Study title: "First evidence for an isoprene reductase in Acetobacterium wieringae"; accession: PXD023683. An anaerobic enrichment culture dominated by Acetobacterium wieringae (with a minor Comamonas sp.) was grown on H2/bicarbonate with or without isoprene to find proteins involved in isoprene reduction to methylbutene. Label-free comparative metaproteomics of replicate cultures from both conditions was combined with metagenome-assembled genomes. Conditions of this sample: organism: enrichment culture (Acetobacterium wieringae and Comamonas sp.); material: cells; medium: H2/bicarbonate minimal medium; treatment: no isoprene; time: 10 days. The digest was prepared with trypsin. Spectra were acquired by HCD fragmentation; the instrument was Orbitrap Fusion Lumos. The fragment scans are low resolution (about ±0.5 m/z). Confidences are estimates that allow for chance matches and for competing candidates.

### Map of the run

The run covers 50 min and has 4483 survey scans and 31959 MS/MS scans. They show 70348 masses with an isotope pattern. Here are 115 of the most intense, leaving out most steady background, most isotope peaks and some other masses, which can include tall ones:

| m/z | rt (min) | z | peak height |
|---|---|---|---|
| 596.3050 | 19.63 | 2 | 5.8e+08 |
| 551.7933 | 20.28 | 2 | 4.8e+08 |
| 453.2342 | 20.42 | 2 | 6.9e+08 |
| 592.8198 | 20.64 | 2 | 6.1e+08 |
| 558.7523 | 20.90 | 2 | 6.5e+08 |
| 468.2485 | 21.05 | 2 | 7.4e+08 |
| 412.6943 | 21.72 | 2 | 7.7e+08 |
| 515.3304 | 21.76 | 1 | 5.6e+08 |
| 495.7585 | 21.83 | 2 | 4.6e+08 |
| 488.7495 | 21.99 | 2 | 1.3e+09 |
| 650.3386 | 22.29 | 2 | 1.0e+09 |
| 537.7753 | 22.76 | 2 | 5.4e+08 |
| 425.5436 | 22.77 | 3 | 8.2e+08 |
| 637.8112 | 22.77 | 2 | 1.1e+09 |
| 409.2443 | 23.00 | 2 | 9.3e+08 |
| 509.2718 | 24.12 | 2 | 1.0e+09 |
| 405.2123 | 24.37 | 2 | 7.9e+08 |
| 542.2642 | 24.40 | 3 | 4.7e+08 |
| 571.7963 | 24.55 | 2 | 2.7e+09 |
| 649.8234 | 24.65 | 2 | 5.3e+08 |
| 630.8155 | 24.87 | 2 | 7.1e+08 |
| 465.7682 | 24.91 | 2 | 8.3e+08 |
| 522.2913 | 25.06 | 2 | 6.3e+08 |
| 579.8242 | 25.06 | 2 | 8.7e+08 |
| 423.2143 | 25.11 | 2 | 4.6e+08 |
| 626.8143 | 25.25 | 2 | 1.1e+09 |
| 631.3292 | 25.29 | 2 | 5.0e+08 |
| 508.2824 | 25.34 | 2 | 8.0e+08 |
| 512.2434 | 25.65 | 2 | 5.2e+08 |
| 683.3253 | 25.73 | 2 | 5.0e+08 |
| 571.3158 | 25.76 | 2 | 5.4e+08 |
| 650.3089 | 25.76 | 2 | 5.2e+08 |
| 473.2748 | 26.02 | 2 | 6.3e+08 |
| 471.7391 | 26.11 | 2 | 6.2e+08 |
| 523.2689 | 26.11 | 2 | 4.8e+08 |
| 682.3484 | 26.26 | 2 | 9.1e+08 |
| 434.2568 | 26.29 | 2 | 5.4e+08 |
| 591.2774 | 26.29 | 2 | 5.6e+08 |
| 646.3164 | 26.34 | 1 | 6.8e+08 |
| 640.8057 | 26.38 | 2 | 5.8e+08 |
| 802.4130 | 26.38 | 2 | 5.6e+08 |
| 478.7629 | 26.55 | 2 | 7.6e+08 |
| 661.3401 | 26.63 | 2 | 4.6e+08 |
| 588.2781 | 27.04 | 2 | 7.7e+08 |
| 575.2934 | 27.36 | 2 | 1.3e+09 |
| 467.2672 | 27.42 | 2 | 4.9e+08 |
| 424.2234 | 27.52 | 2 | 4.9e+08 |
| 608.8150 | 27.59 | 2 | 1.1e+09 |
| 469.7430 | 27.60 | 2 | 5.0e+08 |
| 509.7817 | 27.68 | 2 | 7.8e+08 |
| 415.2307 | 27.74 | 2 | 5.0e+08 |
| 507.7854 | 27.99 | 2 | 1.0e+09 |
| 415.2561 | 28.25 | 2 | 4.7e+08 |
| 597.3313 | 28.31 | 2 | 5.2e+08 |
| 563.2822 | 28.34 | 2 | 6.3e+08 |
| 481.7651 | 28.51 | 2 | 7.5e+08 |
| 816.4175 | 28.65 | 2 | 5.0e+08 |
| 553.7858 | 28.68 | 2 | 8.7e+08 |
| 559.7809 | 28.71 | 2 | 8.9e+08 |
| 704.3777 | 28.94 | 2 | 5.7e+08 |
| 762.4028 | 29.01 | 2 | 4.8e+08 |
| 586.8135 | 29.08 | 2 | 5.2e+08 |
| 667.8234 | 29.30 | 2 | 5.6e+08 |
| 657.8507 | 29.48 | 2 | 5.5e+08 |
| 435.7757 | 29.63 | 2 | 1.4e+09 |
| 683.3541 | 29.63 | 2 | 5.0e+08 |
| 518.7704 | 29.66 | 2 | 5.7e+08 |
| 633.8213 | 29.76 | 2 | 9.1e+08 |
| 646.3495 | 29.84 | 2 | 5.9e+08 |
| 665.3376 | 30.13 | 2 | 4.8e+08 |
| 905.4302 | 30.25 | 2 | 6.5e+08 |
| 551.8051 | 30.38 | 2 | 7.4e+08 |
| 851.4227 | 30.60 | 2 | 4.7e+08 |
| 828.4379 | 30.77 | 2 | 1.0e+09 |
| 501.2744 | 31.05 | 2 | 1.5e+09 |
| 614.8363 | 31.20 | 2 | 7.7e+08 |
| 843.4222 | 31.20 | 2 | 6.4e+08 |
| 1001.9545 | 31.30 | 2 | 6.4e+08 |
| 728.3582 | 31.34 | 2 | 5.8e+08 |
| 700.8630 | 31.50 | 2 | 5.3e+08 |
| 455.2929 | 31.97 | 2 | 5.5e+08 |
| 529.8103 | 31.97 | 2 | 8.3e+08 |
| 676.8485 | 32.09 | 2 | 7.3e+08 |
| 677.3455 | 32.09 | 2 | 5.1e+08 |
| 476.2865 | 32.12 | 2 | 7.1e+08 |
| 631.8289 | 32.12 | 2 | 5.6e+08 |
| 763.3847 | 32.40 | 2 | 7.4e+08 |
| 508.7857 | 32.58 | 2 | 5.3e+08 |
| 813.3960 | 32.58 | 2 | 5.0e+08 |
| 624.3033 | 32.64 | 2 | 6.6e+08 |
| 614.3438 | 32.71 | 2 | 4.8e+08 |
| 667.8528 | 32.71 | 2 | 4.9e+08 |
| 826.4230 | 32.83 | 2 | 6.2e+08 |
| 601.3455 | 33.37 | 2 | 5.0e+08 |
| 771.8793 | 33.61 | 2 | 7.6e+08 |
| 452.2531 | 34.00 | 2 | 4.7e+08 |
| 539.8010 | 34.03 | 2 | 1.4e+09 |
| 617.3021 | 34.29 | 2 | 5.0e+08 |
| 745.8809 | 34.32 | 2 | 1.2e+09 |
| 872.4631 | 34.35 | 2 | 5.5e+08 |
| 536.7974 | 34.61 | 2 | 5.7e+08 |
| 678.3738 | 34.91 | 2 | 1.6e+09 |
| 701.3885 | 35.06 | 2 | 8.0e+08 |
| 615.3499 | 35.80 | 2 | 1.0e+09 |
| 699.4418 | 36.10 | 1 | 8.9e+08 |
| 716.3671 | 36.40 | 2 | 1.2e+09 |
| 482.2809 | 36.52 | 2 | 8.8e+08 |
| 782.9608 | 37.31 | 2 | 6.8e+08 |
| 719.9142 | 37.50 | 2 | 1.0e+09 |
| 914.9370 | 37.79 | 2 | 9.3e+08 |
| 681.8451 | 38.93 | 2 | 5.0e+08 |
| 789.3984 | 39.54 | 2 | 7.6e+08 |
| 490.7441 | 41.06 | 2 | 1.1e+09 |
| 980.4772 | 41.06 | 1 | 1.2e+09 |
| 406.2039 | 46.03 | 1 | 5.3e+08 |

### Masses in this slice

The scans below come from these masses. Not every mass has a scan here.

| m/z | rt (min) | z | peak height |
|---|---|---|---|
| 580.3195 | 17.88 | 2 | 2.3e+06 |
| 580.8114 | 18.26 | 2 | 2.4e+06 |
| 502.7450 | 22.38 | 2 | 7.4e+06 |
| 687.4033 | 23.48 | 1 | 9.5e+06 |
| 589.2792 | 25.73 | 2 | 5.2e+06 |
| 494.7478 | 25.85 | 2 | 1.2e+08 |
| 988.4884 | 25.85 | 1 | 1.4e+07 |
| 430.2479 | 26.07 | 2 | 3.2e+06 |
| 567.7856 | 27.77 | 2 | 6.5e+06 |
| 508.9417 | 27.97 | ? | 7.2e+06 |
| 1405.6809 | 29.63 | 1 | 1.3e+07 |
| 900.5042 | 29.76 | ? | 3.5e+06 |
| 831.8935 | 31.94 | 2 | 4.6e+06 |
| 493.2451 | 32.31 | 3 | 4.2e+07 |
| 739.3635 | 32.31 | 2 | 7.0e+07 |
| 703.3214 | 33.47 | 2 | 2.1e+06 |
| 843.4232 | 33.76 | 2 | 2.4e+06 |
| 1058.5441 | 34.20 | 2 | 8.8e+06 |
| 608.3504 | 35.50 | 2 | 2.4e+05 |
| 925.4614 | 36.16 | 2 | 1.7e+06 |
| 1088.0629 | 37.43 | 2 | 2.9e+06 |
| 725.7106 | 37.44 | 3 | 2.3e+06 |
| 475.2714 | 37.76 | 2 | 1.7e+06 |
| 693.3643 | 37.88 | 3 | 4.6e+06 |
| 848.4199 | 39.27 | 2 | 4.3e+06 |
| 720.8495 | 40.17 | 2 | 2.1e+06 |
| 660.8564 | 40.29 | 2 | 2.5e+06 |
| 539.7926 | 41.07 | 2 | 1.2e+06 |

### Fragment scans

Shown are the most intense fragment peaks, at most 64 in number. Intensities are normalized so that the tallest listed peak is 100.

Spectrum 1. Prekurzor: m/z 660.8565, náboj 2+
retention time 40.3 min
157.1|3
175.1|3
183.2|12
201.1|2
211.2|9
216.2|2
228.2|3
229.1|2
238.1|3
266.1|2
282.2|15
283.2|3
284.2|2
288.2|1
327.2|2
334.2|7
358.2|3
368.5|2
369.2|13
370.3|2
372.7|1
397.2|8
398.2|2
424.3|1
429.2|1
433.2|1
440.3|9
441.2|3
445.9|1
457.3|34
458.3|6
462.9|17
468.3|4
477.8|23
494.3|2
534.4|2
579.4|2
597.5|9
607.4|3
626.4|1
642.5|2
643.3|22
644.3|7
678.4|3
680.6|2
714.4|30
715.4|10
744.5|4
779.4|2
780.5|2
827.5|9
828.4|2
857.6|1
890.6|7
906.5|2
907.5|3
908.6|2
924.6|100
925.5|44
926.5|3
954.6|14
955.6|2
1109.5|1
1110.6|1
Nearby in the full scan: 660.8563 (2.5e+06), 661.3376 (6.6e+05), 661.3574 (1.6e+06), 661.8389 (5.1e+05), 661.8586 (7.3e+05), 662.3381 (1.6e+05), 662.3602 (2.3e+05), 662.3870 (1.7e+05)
First choice: (-17.03)-QTAIPLAWPANR
Probability: 99%
Explained peaks:
* 157.1 = y1-H2O
* 175.1 = y1
* 266.1 = b3-H2O
* 369.2 = a4
* 397.2 = b4
* 398.2 = b4 iso1
* 440.3 = y4-NH3
* 441.2 = y4-NH3 iso1
* 457.3 = y4
* 458.3 = y4 iso1
* 462.9 = y8^2+
* 494.3 = b5
* 607.4 = b6
* 643.3 = y5
* 644.3 = y5 iso1
* 678.4 = b7
* 714.4 = y6
* 715.4 = y6 iso1
* 827.5 = y7
* 828.4 = y7 iso1
* 907.5 = y8-NH3
* 908.6 = y8-NH3 iso1
* 924.6 = y8
* 925.5 = y8 iso1

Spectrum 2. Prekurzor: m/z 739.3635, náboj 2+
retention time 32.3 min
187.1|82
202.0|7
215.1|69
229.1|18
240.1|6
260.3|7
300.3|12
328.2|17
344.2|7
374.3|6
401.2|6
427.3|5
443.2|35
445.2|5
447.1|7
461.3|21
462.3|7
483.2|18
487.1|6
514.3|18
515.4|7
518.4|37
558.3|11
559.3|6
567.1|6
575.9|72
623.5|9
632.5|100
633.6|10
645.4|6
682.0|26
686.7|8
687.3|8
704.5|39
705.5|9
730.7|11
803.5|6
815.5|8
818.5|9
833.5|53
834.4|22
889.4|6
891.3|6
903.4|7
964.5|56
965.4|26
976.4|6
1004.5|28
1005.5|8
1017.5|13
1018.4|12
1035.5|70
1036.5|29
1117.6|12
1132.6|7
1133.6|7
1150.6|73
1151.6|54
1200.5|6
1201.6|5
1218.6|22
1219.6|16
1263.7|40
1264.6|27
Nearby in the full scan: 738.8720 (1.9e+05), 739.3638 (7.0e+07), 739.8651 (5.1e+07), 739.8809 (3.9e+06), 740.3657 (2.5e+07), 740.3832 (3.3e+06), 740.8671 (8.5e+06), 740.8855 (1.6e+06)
First choice: DVLDAMEKDSNIK
Probability: 99%
Explained peaks:
* 187.1 = a2
* 215.1 = b2
* 260.3 = y2
* 300.3 = a3
* 328.2 = b3
* 374.3 = y3
* 443.2 = b4
* 461.3 = y4
* 462.3 = y4 iso1
* 514.3 = b5
* 515.4 = b5 iso1
* 518.4 = y9^2+
* 558.3 = y5-H2O
* 575.9 = y10^2+
* 623.5 = y11-H2O^2+
* 632.5 = y11^2+
* 645.4 = b6
* 682.0 = y12^2+
* 687.3 = y6-NH3
* 704.5 = y6
* 705.5 = y6 iso1
* 730.7 = prec-H2O^2+
* 815.5 = y7-H2O
* 833.5 = y7
* 834.4 = y7 iso1
* 964.5 = y8
* 965.4 = y8 iso1
* 1017.5 = b9
* 1035.5 = y9
* 1036.5 = y9 iso1
* 1132.6 = y10-H2O
* 1133.6 = y10-NH3
* 1150.6 = y10
* 1151.6 = y10 iso1
* 1200.5 = b11-H2O
* 1218.6 = b11
* 1219.6 = b11 iso1
* 1263.7 = y11
* 1264.6 = y11 iso1

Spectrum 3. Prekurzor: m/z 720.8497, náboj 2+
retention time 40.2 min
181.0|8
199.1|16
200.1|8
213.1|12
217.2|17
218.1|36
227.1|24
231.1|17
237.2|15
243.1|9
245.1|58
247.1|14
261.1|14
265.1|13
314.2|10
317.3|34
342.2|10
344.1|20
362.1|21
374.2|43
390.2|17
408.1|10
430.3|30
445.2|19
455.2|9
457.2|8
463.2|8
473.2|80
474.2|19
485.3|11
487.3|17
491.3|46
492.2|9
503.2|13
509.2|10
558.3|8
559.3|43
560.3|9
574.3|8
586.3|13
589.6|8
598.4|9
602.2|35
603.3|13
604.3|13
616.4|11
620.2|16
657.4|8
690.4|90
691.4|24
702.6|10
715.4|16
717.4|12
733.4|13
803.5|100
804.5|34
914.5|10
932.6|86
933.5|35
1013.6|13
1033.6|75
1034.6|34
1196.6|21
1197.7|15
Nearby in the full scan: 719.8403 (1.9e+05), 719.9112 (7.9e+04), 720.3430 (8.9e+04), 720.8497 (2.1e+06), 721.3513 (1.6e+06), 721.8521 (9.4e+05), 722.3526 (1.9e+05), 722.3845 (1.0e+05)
First choice: EDYTELMELVAK
Probability: 99%
Explained peaks:
* 217.2 = a2
* 218.1 = y2
* 227.1 = b2-H2O
* 245.1 = b2
* 317.3 = y3
* 390.2 = b3-H2O
* 408.1 = b3
* 430.3 = y4
* 491.3 = b4-H2O
* 492.2 = b4-H2O iso1
* 509.2 = b4
* 559.3 = y5
* 560.3 = y5 iso1
* 620.2 = b5-H2O
* 690.4 = y6
* 691.4 = y6 iso1
* 733.4 = b6-H2O
* 803.5 = y7
* 804.5 = y7 iso1
* 914.5 = y8-H2O
* 932.6 = y8
* 933.5 = y8 iso1
* 1033.6 = y9
* 1034.6 = y9 iso1
* 1196.6 = y10
* 1197.7 = y10 iso1

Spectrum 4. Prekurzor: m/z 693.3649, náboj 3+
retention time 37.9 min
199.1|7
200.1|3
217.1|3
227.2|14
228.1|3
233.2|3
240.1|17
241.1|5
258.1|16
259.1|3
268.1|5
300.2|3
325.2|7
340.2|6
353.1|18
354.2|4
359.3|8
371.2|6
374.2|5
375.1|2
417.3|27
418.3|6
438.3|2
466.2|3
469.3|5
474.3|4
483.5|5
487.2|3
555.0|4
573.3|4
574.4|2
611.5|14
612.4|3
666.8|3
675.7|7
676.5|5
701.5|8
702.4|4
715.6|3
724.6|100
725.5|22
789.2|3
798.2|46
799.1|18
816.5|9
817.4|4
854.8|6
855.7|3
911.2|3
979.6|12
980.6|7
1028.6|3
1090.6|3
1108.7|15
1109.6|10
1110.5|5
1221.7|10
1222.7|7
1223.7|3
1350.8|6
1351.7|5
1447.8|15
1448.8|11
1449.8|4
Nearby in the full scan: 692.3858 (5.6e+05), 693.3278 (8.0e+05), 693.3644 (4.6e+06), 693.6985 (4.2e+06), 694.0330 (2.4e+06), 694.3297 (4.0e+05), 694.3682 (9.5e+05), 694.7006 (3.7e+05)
First choice: EQIIFPEIEYDKVDALR
Probability: 99%
Explained peaks:
* 240.1 = b2-H2O
* 258.1 = b2
* 353.1 = b3-H2O
* 359.3 = y3
* 371.2 = b3
* 474.3 = y4
* 555.0 = y9^2+
* 573.3 = y5
* 611.5 = y10^2+
* 701.5 = y6
* 702.4 = y6 iso1
* 724.6 = y12^2+
* 798.2 = y13^2+
* 816.5 = y7
* 817.4 = y7 iso1
* 911.2 = y15^2+
* 979.6 = y8
* 980.6 = y8 iso1
* 1090.6 = y9-H2O
* 1108.7 = y9
* 1109.6 = y9 iso1
* 1221.7 = y10
* 1222.7 = y10 iso1
* 1350.8 = y11
* 1351.7 = y11 iso1
* 1447.8 = y12
* 1448.8 = y12 iso1

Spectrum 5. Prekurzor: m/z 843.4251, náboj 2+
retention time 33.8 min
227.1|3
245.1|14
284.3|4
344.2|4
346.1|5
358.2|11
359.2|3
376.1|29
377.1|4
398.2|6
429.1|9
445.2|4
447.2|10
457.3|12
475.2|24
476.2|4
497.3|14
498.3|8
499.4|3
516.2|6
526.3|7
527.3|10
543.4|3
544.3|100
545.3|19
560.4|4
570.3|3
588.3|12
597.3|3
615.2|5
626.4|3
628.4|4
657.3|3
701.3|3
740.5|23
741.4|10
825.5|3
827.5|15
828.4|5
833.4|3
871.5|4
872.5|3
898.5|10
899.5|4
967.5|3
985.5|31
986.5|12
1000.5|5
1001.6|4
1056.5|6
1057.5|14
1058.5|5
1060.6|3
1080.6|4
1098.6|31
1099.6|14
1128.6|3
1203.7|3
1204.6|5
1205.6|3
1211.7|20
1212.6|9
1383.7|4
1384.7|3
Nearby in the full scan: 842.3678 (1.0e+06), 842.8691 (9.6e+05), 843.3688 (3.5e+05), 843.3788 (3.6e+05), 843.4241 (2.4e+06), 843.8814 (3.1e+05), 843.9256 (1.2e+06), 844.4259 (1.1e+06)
First choice: EDMVIISASPVPGNEK
Probability: 99%
Explained peaks:
* 227.1 = b2-H2O
* 245.1 = b2
* 358.2 = b3-H2O
* 359.2 = b3-H2O iso1
* 376.1 = b3
* 377.1 = b3 iso1
* 447.2 = y4
* 457.3 = b4-H2O
* 475.2 = b4
* 476.2 = b4 iso1
* 526.3 = y5-H2O
* 527.3 = y5-NH3
* 544.3 = y5
* 545.3 = y5 iso1
* 560.4 = a5
* 570.3 = b5-H2O
* 588.3 = b5
* 626.4 = y6-NH3
* 701.3 = b6
* 740.5 = y7
* 741.4 = y7 iso1
* 827.5 = y8
* 828.4 = y8 iso1
* 898.5 = y9
* 899.5 = y9 iso1
* 967.5 = y10-H2O
* 985.5 = y10
* 986.5 = y10 iso1
* 1080.6 = y11-H2O
* 1098.6 = y11
* 1099.6 = y11 iso1
* 1211.7 = y12
* 1212.6 = y12 iso1

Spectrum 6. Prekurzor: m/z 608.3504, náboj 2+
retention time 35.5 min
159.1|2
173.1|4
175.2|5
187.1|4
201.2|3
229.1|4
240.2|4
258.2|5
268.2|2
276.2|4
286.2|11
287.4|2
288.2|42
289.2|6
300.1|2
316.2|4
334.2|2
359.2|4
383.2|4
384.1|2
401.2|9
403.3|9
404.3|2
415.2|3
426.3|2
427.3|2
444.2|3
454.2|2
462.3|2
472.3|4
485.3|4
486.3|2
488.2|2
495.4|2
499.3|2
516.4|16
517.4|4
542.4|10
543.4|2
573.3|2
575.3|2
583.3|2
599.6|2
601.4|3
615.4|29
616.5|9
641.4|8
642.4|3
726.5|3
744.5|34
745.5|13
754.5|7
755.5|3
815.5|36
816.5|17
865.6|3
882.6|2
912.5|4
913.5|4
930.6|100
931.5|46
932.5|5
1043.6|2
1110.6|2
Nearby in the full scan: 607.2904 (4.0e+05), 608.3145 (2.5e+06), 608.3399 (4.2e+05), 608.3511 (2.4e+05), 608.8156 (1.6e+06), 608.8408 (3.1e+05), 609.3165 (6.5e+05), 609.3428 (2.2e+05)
First choice: ATDIDVVTLIR
Probability: 99%
Explained peaks:
* 173.1 = b2
* 175.2 = y1
* 288.2 = y2
* 383.2 = b4-H2O
* 401.2 = b4 or y3
* 485.3 = y4-NH3
* 488.2 = a5
* 516.4 = b5
* 517.4 = b5 iso1
* 601.4 = y5
* 615.4 = b6
* 616.5 = b6 iso1
* 815.5 = y7
* 816.5 = y7 iso1
* 1043.6 = y9

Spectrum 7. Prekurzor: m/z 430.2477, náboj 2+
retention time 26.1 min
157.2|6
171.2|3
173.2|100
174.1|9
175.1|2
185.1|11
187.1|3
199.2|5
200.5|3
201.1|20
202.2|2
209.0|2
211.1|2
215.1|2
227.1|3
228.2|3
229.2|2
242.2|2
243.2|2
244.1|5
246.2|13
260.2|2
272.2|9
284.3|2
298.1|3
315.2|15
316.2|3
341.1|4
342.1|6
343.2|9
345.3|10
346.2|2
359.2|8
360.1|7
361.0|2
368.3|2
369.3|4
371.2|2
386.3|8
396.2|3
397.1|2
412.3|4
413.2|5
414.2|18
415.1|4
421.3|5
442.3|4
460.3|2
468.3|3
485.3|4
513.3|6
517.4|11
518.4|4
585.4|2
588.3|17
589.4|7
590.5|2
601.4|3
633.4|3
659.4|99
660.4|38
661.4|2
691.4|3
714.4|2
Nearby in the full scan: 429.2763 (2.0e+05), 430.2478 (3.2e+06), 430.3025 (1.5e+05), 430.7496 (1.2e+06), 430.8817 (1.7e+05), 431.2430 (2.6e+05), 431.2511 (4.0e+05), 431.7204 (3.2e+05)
First choice: SIAAGDVVK
Probability: 99%
Explained peaks:
* 173.2 = a2
* 201.1 = b2
* 244.1 = a3
* 246.2 = y2
* 272.2 = b3
* 315.2 = a4
* 343.2 = b4
* 345.3 = y3
* 442.3 = y4-H2O
* 460.3 = y4
* 517.4 = y5
* 518.4 = y5 iso1
* 588.3 = y6
* 589.4 = y6 iso1
* 659.4 = y7
* 660.4 = y7 iso1

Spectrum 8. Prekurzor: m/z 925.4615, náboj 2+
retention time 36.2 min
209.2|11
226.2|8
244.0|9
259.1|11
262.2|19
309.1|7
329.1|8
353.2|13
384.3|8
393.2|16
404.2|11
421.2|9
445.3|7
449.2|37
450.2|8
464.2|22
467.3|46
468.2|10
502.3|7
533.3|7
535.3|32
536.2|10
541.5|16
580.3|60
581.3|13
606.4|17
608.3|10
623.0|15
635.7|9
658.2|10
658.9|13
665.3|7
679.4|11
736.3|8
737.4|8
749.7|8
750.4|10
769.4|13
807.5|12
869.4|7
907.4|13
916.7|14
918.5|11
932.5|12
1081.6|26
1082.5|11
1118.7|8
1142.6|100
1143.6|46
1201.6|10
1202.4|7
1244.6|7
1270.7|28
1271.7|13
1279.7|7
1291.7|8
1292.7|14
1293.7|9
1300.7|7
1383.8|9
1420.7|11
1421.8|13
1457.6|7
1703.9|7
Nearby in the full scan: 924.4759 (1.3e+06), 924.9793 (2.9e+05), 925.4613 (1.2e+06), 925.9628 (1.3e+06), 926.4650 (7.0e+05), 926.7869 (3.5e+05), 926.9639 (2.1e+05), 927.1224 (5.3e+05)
First choice: (-17.03)-QPGSNIKPLYYAAAMDK
Probability: 99%
Explained peaks:
* 209.2 = b2
* 262.2 = y2
* 353.2 = b4
* 393.2 = y3
* 449.2 = b5-H2O
* 464.2 = y4
* 467.3 = b5
* 468.2 = b5 iso1
* 535.3 = y5
* 536.2 = y5 iso1
* 541.5 = b10^2+
* 580.3 = b6
* 581.3 = b6 iso1
* 606.4 = y6
* 623.0 = b11^2+
* 749.7 = y13^2+
* 769.4 = y7
* 916.7 = prec-H2O^2+
* 918.5 = b9
* 932.5 = y8
* 1081.6 = b10
* 1082.5 = b10 iso1
* 1142.6 = y10
* 1143.6 = y10 iso1
* 1244.6 = b11
* 1270.7 = y11
* 1271.7 = y11 iso1
* 1383.8 = y12
* 1703.9 = b16

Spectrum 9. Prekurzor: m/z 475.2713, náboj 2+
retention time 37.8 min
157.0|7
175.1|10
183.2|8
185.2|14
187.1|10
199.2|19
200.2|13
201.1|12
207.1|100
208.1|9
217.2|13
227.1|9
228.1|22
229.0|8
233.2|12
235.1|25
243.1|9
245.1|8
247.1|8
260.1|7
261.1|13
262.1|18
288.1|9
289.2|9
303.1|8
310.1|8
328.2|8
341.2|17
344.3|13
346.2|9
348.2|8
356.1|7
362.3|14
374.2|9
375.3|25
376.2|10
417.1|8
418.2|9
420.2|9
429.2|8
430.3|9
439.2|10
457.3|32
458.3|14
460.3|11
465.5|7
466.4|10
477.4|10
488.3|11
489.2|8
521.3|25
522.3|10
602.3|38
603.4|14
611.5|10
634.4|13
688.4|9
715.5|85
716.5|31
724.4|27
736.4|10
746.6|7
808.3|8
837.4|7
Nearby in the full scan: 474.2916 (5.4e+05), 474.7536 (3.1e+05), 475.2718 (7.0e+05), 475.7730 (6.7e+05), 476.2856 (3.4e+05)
First choice: SFLNILDK
Probability: 95%
Explained peaks:
* 207.1 = a2
* 217.2 = b2-H2O
* 235.1 = b2
* 245.1 = y2-NH3
* 262.1 = y2
* 348.2 = b3
* 375.3 = y3
* 466.4 = prec-H2O^2+
* 488.3 = y4
* 602.3 = y5
* 603.4 = y5 iso1
* 688.4 = b6
* 715.5 = y6
* 716.5 = y6 iso1

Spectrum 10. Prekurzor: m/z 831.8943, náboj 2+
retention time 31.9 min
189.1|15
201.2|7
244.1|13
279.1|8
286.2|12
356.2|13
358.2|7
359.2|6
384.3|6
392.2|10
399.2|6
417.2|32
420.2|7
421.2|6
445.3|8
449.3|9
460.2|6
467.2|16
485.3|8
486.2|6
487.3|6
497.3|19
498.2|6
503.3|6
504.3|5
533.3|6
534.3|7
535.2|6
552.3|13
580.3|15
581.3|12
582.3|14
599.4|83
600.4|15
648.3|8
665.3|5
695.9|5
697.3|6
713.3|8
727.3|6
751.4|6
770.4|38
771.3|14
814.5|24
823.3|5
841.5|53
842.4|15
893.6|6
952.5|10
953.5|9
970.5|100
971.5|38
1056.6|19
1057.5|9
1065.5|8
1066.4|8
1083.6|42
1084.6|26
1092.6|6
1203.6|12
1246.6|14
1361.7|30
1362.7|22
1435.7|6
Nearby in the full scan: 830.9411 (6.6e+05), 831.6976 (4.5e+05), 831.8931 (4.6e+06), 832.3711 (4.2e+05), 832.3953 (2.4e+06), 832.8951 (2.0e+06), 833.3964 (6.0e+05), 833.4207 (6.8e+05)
First choice: MGIDYIEAGNPGSNPK
Probability: 99%
Explained peaks:
* 189.1 = b2
* 244.1 = y2
* 358.2 = y3
* 399.2 = b4-H2O
* 417.2 = b4
* 445.3 = y4
* 485.3 = y5-NH3
* 533.3 = y11-H2O^2+
* 552.3 = a5
* 580.3 = b5
* 582.3 = y6-NH3
* 599.4 = y6
* 600.4 = y6 iso1
* 665.3 = a6
* 713.3 = y7
* 770.4 = y8
* 771.3 = y8 iso1
* 841.5 = y9
* 842.4 = y9 iso1
* 893.6 = b8
* 952.5 = y10-H2O
* 970.5 = y10
* 971.5 = y10 iso1
* 1065.5 = y11-H2O
* 1083.6 = y11
* 1084.6 = y11 iso1
* 1246.6 = y12
* 1361.7 = y13
* 1362.7 = y13 iso1

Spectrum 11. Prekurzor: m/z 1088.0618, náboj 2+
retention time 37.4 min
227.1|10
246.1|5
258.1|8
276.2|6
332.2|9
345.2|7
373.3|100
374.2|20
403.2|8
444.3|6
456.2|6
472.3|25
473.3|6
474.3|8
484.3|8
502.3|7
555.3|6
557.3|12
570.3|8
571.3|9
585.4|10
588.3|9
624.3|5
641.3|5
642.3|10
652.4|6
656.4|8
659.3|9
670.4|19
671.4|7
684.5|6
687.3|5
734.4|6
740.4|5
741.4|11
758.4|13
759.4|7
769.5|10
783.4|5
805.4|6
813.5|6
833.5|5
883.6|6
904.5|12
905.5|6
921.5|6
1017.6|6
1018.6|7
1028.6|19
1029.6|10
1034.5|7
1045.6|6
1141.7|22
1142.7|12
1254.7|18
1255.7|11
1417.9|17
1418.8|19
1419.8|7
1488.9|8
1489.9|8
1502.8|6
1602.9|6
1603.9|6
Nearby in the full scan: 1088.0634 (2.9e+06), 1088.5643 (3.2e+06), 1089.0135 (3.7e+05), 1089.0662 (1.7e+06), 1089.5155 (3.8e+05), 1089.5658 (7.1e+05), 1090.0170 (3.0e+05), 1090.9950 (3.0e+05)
First choice: VASEDANAYILSQEVLVPEK
Probability: 99%
Explained peaks:
* 276.2 = y2
* 373.3 = y3
* 374.2 = y3 iso1
* 472.3 = y4
* 473.3 = y4 iso1
* 474.3 = a5
* 484.3 = b5-H2O
* 502.3 = b5
* 555.3 = b6-H2O
* 571.3 = y10^2+
* 585.4 = y5
* 659.3 = a7
* 670.4 = b7-NH3
* 671.4 = b7-NH3 iso1
* 684.5 = y6
* 687.3 = b7
* 740.4 = b8-H2O
* 741.4 = b8-NH3
* 758.4 = b8
* 759.4 = b8 iso1
* 813.5 = y7
* 904.5 = b9-NH3
* 905.5 = b9-NH3 iso1
* 921.5 = b9
* 1017.6 = b10-NH3
* 1028.6 = y9
* 1029.6 = y9 iso1
* 1034.5 = b10
* 1141.7 = y10
* 1142.7 = y10 iso1
* 1254.7 = y11
* 1255.7 = y11 iso1
* 1417.9 = y12
* 1418.8 = y12 iso1
* 1488.9 = y13
* 1489.9 = y13 iso1
* 1602.9 = y14
* 1603.9 = y14 iso1

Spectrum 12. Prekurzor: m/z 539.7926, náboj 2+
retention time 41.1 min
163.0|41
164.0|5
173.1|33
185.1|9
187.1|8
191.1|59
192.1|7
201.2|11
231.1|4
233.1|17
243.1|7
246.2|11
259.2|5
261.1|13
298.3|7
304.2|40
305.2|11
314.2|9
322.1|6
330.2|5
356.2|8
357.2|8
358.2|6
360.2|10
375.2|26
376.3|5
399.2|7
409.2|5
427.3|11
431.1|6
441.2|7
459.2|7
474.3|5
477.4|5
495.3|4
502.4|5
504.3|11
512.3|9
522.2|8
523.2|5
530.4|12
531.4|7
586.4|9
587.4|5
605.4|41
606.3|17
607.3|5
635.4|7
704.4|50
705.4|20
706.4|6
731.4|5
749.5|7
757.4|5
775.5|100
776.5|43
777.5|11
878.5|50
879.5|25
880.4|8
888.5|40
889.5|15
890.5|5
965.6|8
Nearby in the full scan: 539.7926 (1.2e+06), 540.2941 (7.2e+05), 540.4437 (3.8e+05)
First choice: (+43.01)-FLAVTEEVK
Probability: 80%
Not ruled out: anything else (20%)
Explained peaks:
* 163.0 = a1
* 191.1 = b1
* 246.2 = y2
* 304.2 = b2
* 375.2 = b3 or y3
* 474.3 = b4
* 504.3 = y4
* 605.4 = y5
* 606.3 = y5 iso1
* 704.4 = y6
* 705.4 = y6 iso1
* 757.4 = y7-H2O
* 775.5 = y7
* 776.5 = y7 iso1
* 888.5 = y8
* 889.5 = y8 iso1

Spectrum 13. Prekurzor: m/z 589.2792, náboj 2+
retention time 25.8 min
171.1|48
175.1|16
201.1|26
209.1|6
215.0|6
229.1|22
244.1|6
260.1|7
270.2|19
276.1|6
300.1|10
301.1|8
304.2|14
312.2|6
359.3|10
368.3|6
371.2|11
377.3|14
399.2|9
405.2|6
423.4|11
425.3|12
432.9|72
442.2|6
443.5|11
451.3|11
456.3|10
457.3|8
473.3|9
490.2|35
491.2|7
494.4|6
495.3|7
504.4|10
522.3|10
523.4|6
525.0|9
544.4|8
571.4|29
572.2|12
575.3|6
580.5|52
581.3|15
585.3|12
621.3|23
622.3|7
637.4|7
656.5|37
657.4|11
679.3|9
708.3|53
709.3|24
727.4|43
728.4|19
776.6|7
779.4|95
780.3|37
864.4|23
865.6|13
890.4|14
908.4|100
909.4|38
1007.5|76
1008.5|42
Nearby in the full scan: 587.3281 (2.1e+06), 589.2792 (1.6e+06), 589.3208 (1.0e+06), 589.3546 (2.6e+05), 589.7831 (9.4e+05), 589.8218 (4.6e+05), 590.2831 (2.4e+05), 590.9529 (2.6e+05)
First choice: AVVEASMGEER
Probability: 99%
Explained peaks:
* 171.1 = b2
* 175.1 = y1
* 270.2 = b3
* 304.2 = y2
* 371.2 = a4
* 399.2 = b4
* 442.2 = a5
* 473.3 = y4-NH3
* 490.2 = y4
* 491.2 = y4 iso1
* 495.3 = y9-H2O^2+
* 504.4 = y9^2+
* 580.5 = prec-H2O^2+
* 621.3 = y5
* 622.3 = y5 iso1
* 708.3 = y6
* 709.3 = y6 iso1
* 727.4 = b8-H2O
* 728.4 = b8-H2O iso1
* 779.4 = y7
* 780.3 = y7 iso1
* 890.4 = y8-H2O
* 908.4 = y8
* 909.4 = y8 iso1
* 1007.5 = y9
* 1008.5 = y9 iso1

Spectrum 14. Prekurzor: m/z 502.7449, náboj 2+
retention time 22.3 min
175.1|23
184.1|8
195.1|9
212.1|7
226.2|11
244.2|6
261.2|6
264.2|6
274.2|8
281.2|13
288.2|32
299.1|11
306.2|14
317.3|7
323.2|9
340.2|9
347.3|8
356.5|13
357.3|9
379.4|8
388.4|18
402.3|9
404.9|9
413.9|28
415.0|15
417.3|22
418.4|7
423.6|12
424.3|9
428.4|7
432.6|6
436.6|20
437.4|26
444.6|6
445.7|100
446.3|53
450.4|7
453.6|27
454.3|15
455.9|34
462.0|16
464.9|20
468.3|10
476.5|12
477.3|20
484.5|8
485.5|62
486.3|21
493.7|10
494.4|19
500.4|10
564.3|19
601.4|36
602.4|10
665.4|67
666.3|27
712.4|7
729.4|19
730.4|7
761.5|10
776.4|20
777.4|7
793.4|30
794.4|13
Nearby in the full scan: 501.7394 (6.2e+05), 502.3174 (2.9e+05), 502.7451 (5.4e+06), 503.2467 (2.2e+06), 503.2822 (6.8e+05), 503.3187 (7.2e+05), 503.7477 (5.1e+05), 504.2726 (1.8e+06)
First choice: NPQTM(+15.99)EIR
Probability: 99%
Explained peaks:
* 175.1 = y1
* 184.1 = a2
* 195.1 = b2-NH3
* 212.1 = b2
* 288.2 = y2
* 323.2 = b3-NH3
* 340.2 = b3
* 417.3 = y3
* 418.4 = y3 iso1
* 445.7 = y7^2+
* 564.3 = y4
* 665.4 = y5
* 666.3 = y5 iso1
* 776.4 = y6-NH3
* 777.4 = y6-NH3 iso1
* 793.4 = y6
* 794.4 = y6 iso1

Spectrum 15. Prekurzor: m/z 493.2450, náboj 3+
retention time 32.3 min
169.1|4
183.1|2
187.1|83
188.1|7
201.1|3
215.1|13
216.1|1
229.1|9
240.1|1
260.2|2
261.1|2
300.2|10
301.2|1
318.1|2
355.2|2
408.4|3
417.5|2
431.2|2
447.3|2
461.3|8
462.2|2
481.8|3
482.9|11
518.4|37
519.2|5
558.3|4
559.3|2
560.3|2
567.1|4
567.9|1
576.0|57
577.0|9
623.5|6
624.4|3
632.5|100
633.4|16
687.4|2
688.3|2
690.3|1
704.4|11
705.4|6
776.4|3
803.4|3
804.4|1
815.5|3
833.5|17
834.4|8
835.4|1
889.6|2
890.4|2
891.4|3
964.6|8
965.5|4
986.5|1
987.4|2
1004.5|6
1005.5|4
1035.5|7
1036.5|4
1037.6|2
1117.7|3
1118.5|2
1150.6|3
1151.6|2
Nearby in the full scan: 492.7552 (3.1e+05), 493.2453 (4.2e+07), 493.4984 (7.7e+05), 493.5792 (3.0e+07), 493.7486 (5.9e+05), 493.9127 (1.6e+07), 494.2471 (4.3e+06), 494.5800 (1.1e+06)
The same neutral mass as scan 2, at another charge and at about the same time. Recurring here: scan 2's y6, y7, y8, y9, y9^2+, y10, y10^2+ and y11^2+.
First choice: DVLDAMEKDSNIK
Probability: 99%
Explained peaks:
* 187.1 = a2
* 215.1 = b2
* 260.2 = y2
* 300.2 = a3
* 461.3 = y4
* 462.2 = y4 iso1
* 482.9 = y8^2+
* 518.4 = y9^2+
* 558.3 = y5-H2O
* 576.0 = y10^2+
* 632.5 = y11^2+
* 687.4 = y6-NH3
* 704.4 = y6
* 833.5 = y7
* 834.4 = y7 iso1
* 964.6 = y8
* 965.5 = y8 iso1
* 1035.5 = y9
* 1036.5 = y9 iso1
* 1150.6 = y10
* 1151.6 = y10 iso1

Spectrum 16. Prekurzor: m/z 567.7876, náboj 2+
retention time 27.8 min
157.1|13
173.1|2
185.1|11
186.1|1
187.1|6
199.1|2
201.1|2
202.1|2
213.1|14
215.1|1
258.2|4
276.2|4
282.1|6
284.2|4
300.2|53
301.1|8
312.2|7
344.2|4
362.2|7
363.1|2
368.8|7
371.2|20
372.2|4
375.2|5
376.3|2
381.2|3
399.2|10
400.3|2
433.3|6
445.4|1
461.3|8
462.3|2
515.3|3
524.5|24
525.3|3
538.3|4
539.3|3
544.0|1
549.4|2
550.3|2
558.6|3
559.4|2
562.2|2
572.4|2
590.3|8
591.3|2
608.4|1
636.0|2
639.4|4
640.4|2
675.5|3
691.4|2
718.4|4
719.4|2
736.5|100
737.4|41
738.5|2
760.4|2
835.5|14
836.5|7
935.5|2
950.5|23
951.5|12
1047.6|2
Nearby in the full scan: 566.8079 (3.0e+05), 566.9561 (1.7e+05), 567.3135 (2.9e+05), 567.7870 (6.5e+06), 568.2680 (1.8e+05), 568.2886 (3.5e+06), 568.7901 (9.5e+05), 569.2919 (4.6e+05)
First choice: SPDVPTYVEK
Probability: 99%
Explained peaks:
* 157.1 = a2
* 185.1 = b2
* 258.2 = y2-H2O
* 276.2 = y2
* 282.1 = b3-H2O
* 300.2 = b3
* 368.8 = y6^2+
* 371.2 = a4
* 375.2 = y3
* 376.3 = y3 iso1
* 381.2 = b4-H2O
* 399.2 = b4
* 400.3 = b4 iso1
* 524.5 = y9^2+
* 538.3 = y4
* 639.4 = y5
* 640.4 = y5 iso1
* 718.4 = y6-H2O
* 736.5 = y6
* 737.4 = y6 iso1
* 760.4 = b7
* 835.5 = y7
* 836.5 = y7 iso1
* 950.5 = y8
* 951.5 = y8 iso1

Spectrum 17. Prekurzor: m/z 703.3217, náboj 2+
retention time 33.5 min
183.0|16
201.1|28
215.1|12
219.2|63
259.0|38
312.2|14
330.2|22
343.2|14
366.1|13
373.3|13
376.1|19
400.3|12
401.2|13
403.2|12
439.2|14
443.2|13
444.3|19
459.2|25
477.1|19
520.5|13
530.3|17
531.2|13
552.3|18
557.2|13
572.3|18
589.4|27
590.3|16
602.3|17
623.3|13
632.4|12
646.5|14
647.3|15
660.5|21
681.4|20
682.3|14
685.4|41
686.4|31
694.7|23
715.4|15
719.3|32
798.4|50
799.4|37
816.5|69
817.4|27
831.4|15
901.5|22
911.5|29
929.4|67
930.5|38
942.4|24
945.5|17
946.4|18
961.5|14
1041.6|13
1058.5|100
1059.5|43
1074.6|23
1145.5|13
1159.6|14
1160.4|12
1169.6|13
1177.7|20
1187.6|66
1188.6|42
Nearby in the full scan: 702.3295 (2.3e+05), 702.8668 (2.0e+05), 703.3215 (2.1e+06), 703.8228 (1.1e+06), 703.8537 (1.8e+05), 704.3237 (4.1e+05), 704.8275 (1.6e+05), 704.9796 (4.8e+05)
First choice: IPEPDYTIEEAE
Probability: 99%
Explained peaks:
* 201.1 = y2-H2O
* 219.2 = y2
* 312.2 = a3
* 330.2 = y3-H2O
* 459.2 = y4-H2O
* 477.1 = y4
* 552.3 = b5
* 572.3 = y5-H2O
* 590.3 = y5
* 715.4 = b6
* 798.4 = b7-H2O
* 816.5 = b7
* 817.4 = b7 iso1
* 901.5 = a8
* 911.5 = b8-H2O
* 929.4 = b8
* 930.5 = b8 iso1
* 1058.5 = b9
* 1059.5 = b9 iso1
* 1159.6 = a10
* 1169.6 = b10-H2O
* 1187.6 = b10
* 1188.6 = b10 iso1

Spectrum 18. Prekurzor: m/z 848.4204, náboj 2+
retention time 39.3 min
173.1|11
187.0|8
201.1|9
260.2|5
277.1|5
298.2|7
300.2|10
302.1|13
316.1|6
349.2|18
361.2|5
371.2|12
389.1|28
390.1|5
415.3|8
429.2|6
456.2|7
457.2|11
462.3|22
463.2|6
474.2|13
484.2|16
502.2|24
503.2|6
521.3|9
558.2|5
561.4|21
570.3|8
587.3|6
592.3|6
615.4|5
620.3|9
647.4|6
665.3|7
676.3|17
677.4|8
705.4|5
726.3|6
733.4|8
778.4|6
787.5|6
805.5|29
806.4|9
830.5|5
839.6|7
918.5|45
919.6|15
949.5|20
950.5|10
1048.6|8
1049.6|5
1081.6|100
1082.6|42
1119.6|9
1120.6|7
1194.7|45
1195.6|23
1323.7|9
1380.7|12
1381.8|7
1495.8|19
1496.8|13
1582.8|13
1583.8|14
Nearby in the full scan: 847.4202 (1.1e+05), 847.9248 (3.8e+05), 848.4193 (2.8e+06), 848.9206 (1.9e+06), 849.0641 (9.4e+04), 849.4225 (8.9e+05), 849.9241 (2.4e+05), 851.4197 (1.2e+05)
First choice: ISDGEIYIEDVLSDK
Probability: 99%
Explained peaks:
* 173.1 = a2
* 201.1 = b2
* 298.2 = b3-H2O
* 316.1 = b3
* 349.2 = y3
* 462.3 = y4
* 463.2 = y4 iso1
* 474.2 = a5
* 484.2 = b5-H2O
* 502.2 = b5
* 503.2 = b5 iso1
* 561.4 = y5
* 587.3 = a6
* 615.4 = b6
* 676.3 = y6
* 677.4 = y6 iso1
* 778.4 = b7
* 787.5 = y7-H2O
* 805.5 = y7
* 806.4 = y7 iso1
* 839.6 = prec-H2O^2+
* 918.5 = y8
* 919.6 = y8 iso1
* 1081.6 = y9
* 1082.6 = y9 iso1
* 1194.7 = y10
* 1195.6 = y10 iso1
* 1323.7 = y11
* 1380.7 = y12
* 1381.8 = y12 iso1
* 1495.8 = y13
* 1496.8 = y13 iso1
* 1582.8 = y14
* 1583.8 = y14 iso1

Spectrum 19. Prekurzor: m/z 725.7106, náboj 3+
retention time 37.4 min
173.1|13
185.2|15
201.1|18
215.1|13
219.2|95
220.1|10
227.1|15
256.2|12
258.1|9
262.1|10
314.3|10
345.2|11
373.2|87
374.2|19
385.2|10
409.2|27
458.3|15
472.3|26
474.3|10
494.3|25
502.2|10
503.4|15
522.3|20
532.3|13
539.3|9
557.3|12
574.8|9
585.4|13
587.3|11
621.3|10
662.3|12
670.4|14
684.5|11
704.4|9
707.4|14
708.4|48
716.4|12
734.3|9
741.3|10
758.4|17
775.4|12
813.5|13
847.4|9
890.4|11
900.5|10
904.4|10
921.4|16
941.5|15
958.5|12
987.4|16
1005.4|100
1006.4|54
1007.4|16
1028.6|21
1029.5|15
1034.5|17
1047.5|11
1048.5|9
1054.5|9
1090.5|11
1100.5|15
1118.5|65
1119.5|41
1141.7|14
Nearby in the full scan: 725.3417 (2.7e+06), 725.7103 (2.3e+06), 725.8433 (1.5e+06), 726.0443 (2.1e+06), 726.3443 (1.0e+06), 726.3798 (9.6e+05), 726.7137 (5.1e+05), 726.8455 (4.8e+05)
Same neutral mass as scan 11, at another charge and at about the same time. Shared peaks include that scan's b10, y3, y4, y5, y6, y7, y9 and y10.
First choice: VASEDANAYILSQEVLVPEK
Probability: 99%
Explained peaks:
* 258.1 = b3
* 373.2 = y3
* 374.2 = y3 iso1
* 472.3 = y4
* 474.3 = a5
* 502.2 = b5
* 574.8 = b11^2+
* 585.4 = y5
* 684.5 = y6
* 741.3 = b8-NH3
* 758.4 = b8
* 813.5 = y7
* 904.4 = b9-NH3
* 921.4 = b9
* 941.5 = y8
* 1028.6 = y9
* 1029.5 = y9 iso1
* 1034.5 = b10
* 1141.7 = y10

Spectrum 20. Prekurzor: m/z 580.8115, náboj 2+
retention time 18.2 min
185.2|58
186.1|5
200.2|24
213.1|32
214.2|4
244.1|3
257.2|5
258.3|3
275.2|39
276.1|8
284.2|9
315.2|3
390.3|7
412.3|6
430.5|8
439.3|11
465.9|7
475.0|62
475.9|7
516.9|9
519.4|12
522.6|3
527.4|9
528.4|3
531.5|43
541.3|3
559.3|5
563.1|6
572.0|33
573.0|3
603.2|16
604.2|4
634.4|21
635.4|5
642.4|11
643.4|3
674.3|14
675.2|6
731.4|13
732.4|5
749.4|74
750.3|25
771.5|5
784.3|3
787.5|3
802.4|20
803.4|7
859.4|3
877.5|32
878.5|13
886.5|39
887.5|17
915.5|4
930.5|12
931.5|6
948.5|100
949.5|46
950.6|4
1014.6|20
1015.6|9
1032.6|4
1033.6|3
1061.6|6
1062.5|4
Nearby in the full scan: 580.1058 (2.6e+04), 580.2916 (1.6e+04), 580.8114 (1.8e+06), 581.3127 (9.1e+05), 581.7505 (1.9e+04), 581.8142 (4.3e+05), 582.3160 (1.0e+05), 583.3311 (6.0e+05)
First choice: VIAKN(+0.98)DEDKK
Probability: 99%
Explained peaks:
* 185.2 = a2
* 213.1 = b2
* 257.2 = y2-H2O
* 275.2 = y2
* 284.2 = b3
* 390.3 = y3
* 412.3 = b4
* 439.3 = y7^2+
* 475.0 = y8^2+
* 519.4 = y4
* 527.4 = b5
* 528.4 = b5 iso1
* 531.5 = y9^2+
* 572.0 = prec-H2O^2+
* 634.4 = y5
* 635.4 = y5 iso1
* 642.4 = b6
* 643.4 = b6 iso1
* 731.4 = y6-H2O
* 749.4 = y6
* 750.3 = y6 iso1
* 771.5 = b7
* 859.4 = y7-H2O
* 877.5 = y7
* 878.5 = y7 iso1
* 886.5 = b8
* 887.5 = b8 iso1
* 930.5 = y8-H2O
* 948.5 = y8
* 949.5 = y8 iso1
* 1014.6 = b9
* 1015.6 = b9 iso1
* 1061.6 = y9
* 1062.5 = y9 iso1

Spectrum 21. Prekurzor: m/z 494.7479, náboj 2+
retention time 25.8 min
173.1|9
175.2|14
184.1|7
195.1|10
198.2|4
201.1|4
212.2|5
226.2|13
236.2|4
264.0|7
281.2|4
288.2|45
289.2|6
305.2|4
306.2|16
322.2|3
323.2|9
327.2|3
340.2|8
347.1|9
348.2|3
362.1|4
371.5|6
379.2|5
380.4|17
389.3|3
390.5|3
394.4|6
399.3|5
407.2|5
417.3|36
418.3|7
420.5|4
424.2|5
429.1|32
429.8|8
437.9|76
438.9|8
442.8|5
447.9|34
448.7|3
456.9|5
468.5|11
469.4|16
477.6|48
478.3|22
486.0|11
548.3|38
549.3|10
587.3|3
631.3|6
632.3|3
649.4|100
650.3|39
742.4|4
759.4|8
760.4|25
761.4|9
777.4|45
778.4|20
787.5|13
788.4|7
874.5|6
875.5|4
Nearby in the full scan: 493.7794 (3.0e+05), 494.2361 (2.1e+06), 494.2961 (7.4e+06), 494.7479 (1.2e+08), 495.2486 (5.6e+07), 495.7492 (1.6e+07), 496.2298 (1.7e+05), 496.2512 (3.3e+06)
Relative to scan 14, the neutral mass is about 15.99 Da lighter. Recurring here: scan 14's b2, b3, y1, y2 and y3. Shifted by that mass, divided by the ion's charge: that scan's y4 to 548.3, y5 to 649.4, y6 to 777.4, y7^2+ to 437.9.
First choice: NPQTMEIR
Probability: 99%
Explained peaks:
* 175.2 = y1
* 184.1 = a2
* 195.1 = b2-NH3
* 212.2 = b2
* 288.2 = y2
* 322.2 = b3-H2O
* 323.2 = b3-NH3
* 340.2 = b3
* 380.4 = y6-H2O^2+
* 389.3 = y6^2+
* 399.3 = y3-H2O
* 417.3 = y3
* 418.3 = y3 iso1
* 424.2 = b4-NH3
* 437.9 = y7^2+
* 486.0 = prec-H2O^2+
* 548.3 = y4
* 549.3 = y4 iso1
* 631.3 = y5-H2O
* 649.4 = y5
* 650.3 = y5 iso1
* 759.4 = y6-H2O
* 760.4 = y6-NH3
* 761.4 = y6-NH3 iso1
* 777.4 = y6
* 778.4 = y6 iso1
* 874.5 = y7
* 875.5 = y7 iso1

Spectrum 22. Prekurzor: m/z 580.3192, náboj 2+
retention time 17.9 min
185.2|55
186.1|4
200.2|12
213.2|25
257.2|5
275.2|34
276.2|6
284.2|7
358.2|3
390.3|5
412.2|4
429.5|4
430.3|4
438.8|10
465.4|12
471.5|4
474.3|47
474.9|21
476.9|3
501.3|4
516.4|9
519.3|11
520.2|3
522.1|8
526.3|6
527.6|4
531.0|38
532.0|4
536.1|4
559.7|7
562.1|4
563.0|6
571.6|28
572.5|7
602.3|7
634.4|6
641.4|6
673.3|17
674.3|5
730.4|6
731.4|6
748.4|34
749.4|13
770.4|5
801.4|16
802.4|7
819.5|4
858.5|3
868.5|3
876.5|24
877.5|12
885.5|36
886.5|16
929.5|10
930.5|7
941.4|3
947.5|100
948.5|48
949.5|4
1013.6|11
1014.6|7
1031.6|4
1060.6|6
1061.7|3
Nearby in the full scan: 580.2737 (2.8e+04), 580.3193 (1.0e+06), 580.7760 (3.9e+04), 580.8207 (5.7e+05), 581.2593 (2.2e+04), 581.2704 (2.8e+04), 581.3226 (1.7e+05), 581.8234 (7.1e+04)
Compared with scan 20, this peptide measures about 0.98 Da lighter. The peaks in common include scan 20's b3, b4, y2, y3, y4, y5, y7^2+ and y9^2+.
First choice: VIAKNDEDKK
Probability: 99%
Explained peaks:
* 185.2 = a2
* 213.2 = b2
* 257.2 = y2-H2O
* 275.2 = y2
* 284.2 = b3
* 390.3 = y3
* 412.2 = b4
* 438.8 = y7^2+
* 465.4 = y8-H2O^2+
* 474.3 = y8^2+
* 501.3 = y4-H2O
* 519.3 = y4
* 520.2 = y4 iso1
* 526.3 = b5
* 531.0 = y9^2+
* 571.6 = prec-H2O^2+
* 634.4 = y5
* 641.4 = b6
* 730.4 = y6-H2O
* 748.4 = y6
* 749.4 = y6 iso1
* 770.4 = b7
* 858.5 = y7-H2O
* 868.5 = b8-NH3
* 876.5 = y7
* 877.5 = y7 iso1
* 885.5 = b8
* 886.5 = b8 iso1
* 929.5 = y8-H2O
* 947.5 = y8
* 948.5 = y8 iso1
* 1013.6 = b9
* 1014.6 = b9 iso1
* 1060.6 = y9
* 1061.7 = y9 iso1

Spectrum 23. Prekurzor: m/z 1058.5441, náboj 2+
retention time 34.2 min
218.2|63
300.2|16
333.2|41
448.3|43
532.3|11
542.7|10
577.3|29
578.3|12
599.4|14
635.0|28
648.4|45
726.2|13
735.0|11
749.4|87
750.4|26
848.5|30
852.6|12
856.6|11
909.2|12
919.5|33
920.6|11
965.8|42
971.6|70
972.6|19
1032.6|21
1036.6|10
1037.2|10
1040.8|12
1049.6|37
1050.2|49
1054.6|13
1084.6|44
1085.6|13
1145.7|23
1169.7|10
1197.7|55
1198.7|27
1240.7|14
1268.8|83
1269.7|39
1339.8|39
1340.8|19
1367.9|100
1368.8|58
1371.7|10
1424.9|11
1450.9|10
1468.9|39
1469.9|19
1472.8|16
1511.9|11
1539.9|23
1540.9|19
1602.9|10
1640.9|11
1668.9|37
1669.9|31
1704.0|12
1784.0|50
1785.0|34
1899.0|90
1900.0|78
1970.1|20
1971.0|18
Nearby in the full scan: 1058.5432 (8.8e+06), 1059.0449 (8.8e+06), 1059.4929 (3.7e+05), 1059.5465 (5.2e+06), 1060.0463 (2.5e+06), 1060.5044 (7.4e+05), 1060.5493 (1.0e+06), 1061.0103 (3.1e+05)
First choice: GEILTGREDILAVTAEDDAK
Probability: 99%
Explained peaks:
* 218.2 = y2
* 300.2 = b3
* 333.2 = y3
* 448.3 = y4
* 577.3 = y5
* 578.3 = y5 iso1
* 599.4 = b11^2+
* 635.0 = b12^2+
* 648.4 = y6
* 735.0 = b14^2+
* 749.4 = y7
* 750.4 = y7 iso1
* 848.5 = y8
* 852.6 = y16^2+
* 856.6 = b8
* 909.2 = y17^2+
* 919.5 = y9
* 920.6 = y9 iso1
* 965.8 = y18^2+
* 971.6 = b9
* 972.6 = b9 iso1
* 1032.6 = y10
* 1049.6 = prec-H2O^2+
* 1084.6 = b10
* 1085.6 = b10 iso1
* 1145.7 = y11
* 1169.7 = a11
* 1197.7 = b11
* 1198.7 = b11 iso1
* 1240.7 = a12
* 1268.8 = b12
* 1269.7 = b12 iso1
* 1367.9 = b13
* 1368.8 = b13 iso1
* 1371.7 = y13-H2O
* 1450.9 = b14-H2O
* 1468.9 = b14
* 1469.9 = b14 iso1
* 1511.9 = a15
* 1539.9 = b15
* 1540.9 = b15 iso1
* 1602.9 = y15
* 1640.9 = a16
* 1668.9 = b16
* 1669.9 = b16 iso1
* 1704.0 = y16
* 1784.0 = b17
* 1785.0 = b17 iso1
* 1899.0 = b18
* 1900.0 = b18 iso1
* 1970.1 = b19
* 1971.0 = b19 iso1

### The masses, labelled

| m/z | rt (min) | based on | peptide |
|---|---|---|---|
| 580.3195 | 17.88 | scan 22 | VIAKNDEDKK |
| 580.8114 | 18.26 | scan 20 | VIAKN(+0.98)DEDKK |
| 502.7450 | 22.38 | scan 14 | NPQTM(+15.99)EIR |
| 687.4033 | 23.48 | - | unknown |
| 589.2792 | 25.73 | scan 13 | AVVEASMGEER |
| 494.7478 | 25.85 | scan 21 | NPQTMEIR |
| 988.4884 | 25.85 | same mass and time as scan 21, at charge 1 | NPQTMEIR |
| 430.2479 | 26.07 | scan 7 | SIAAGDVVK |
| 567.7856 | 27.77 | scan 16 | SPDVPTYVEK |
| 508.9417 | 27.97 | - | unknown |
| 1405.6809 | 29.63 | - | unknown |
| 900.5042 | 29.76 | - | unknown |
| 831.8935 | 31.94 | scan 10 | MGIDYIEAGNPGSNPK |
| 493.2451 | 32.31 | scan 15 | DVLDAMEKDSNIK |
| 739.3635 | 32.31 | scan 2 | DVLDAMEKDSNIK |
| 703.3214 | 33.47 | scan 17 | IPEPDYTIEEAE |
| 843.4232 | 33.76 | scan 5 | EDMVIISASPVPGNEK |
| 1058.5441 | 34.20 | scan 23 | GEILTGREDILAVTAEDDAK |
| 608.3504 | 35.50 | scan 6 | ATDIDVVTLIR |
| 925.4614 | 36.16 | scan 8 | (-17.03)-QPGSNIKPLYYAAAMDK |
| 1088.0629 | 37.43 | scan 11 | VASEDANAYILSQEVLVPEK |
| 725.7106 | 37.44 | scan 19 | VASEDANAYILSQEVLVPEK |
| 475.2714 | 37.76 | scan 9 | SFLNILDK |
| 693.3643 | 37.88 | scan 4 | EQIIFPEIEYDKVDALR |
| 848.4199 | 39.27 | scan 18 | ISDGEIYIEDVLSDK |
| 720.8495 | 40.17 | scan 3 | EDYTELMELVAK |
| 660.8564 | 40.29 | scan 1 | (-17.03)-QTAIPLAWPANR |
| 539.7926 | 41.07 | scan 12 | (+43.01)-FLAVTEEVK (uncertain) |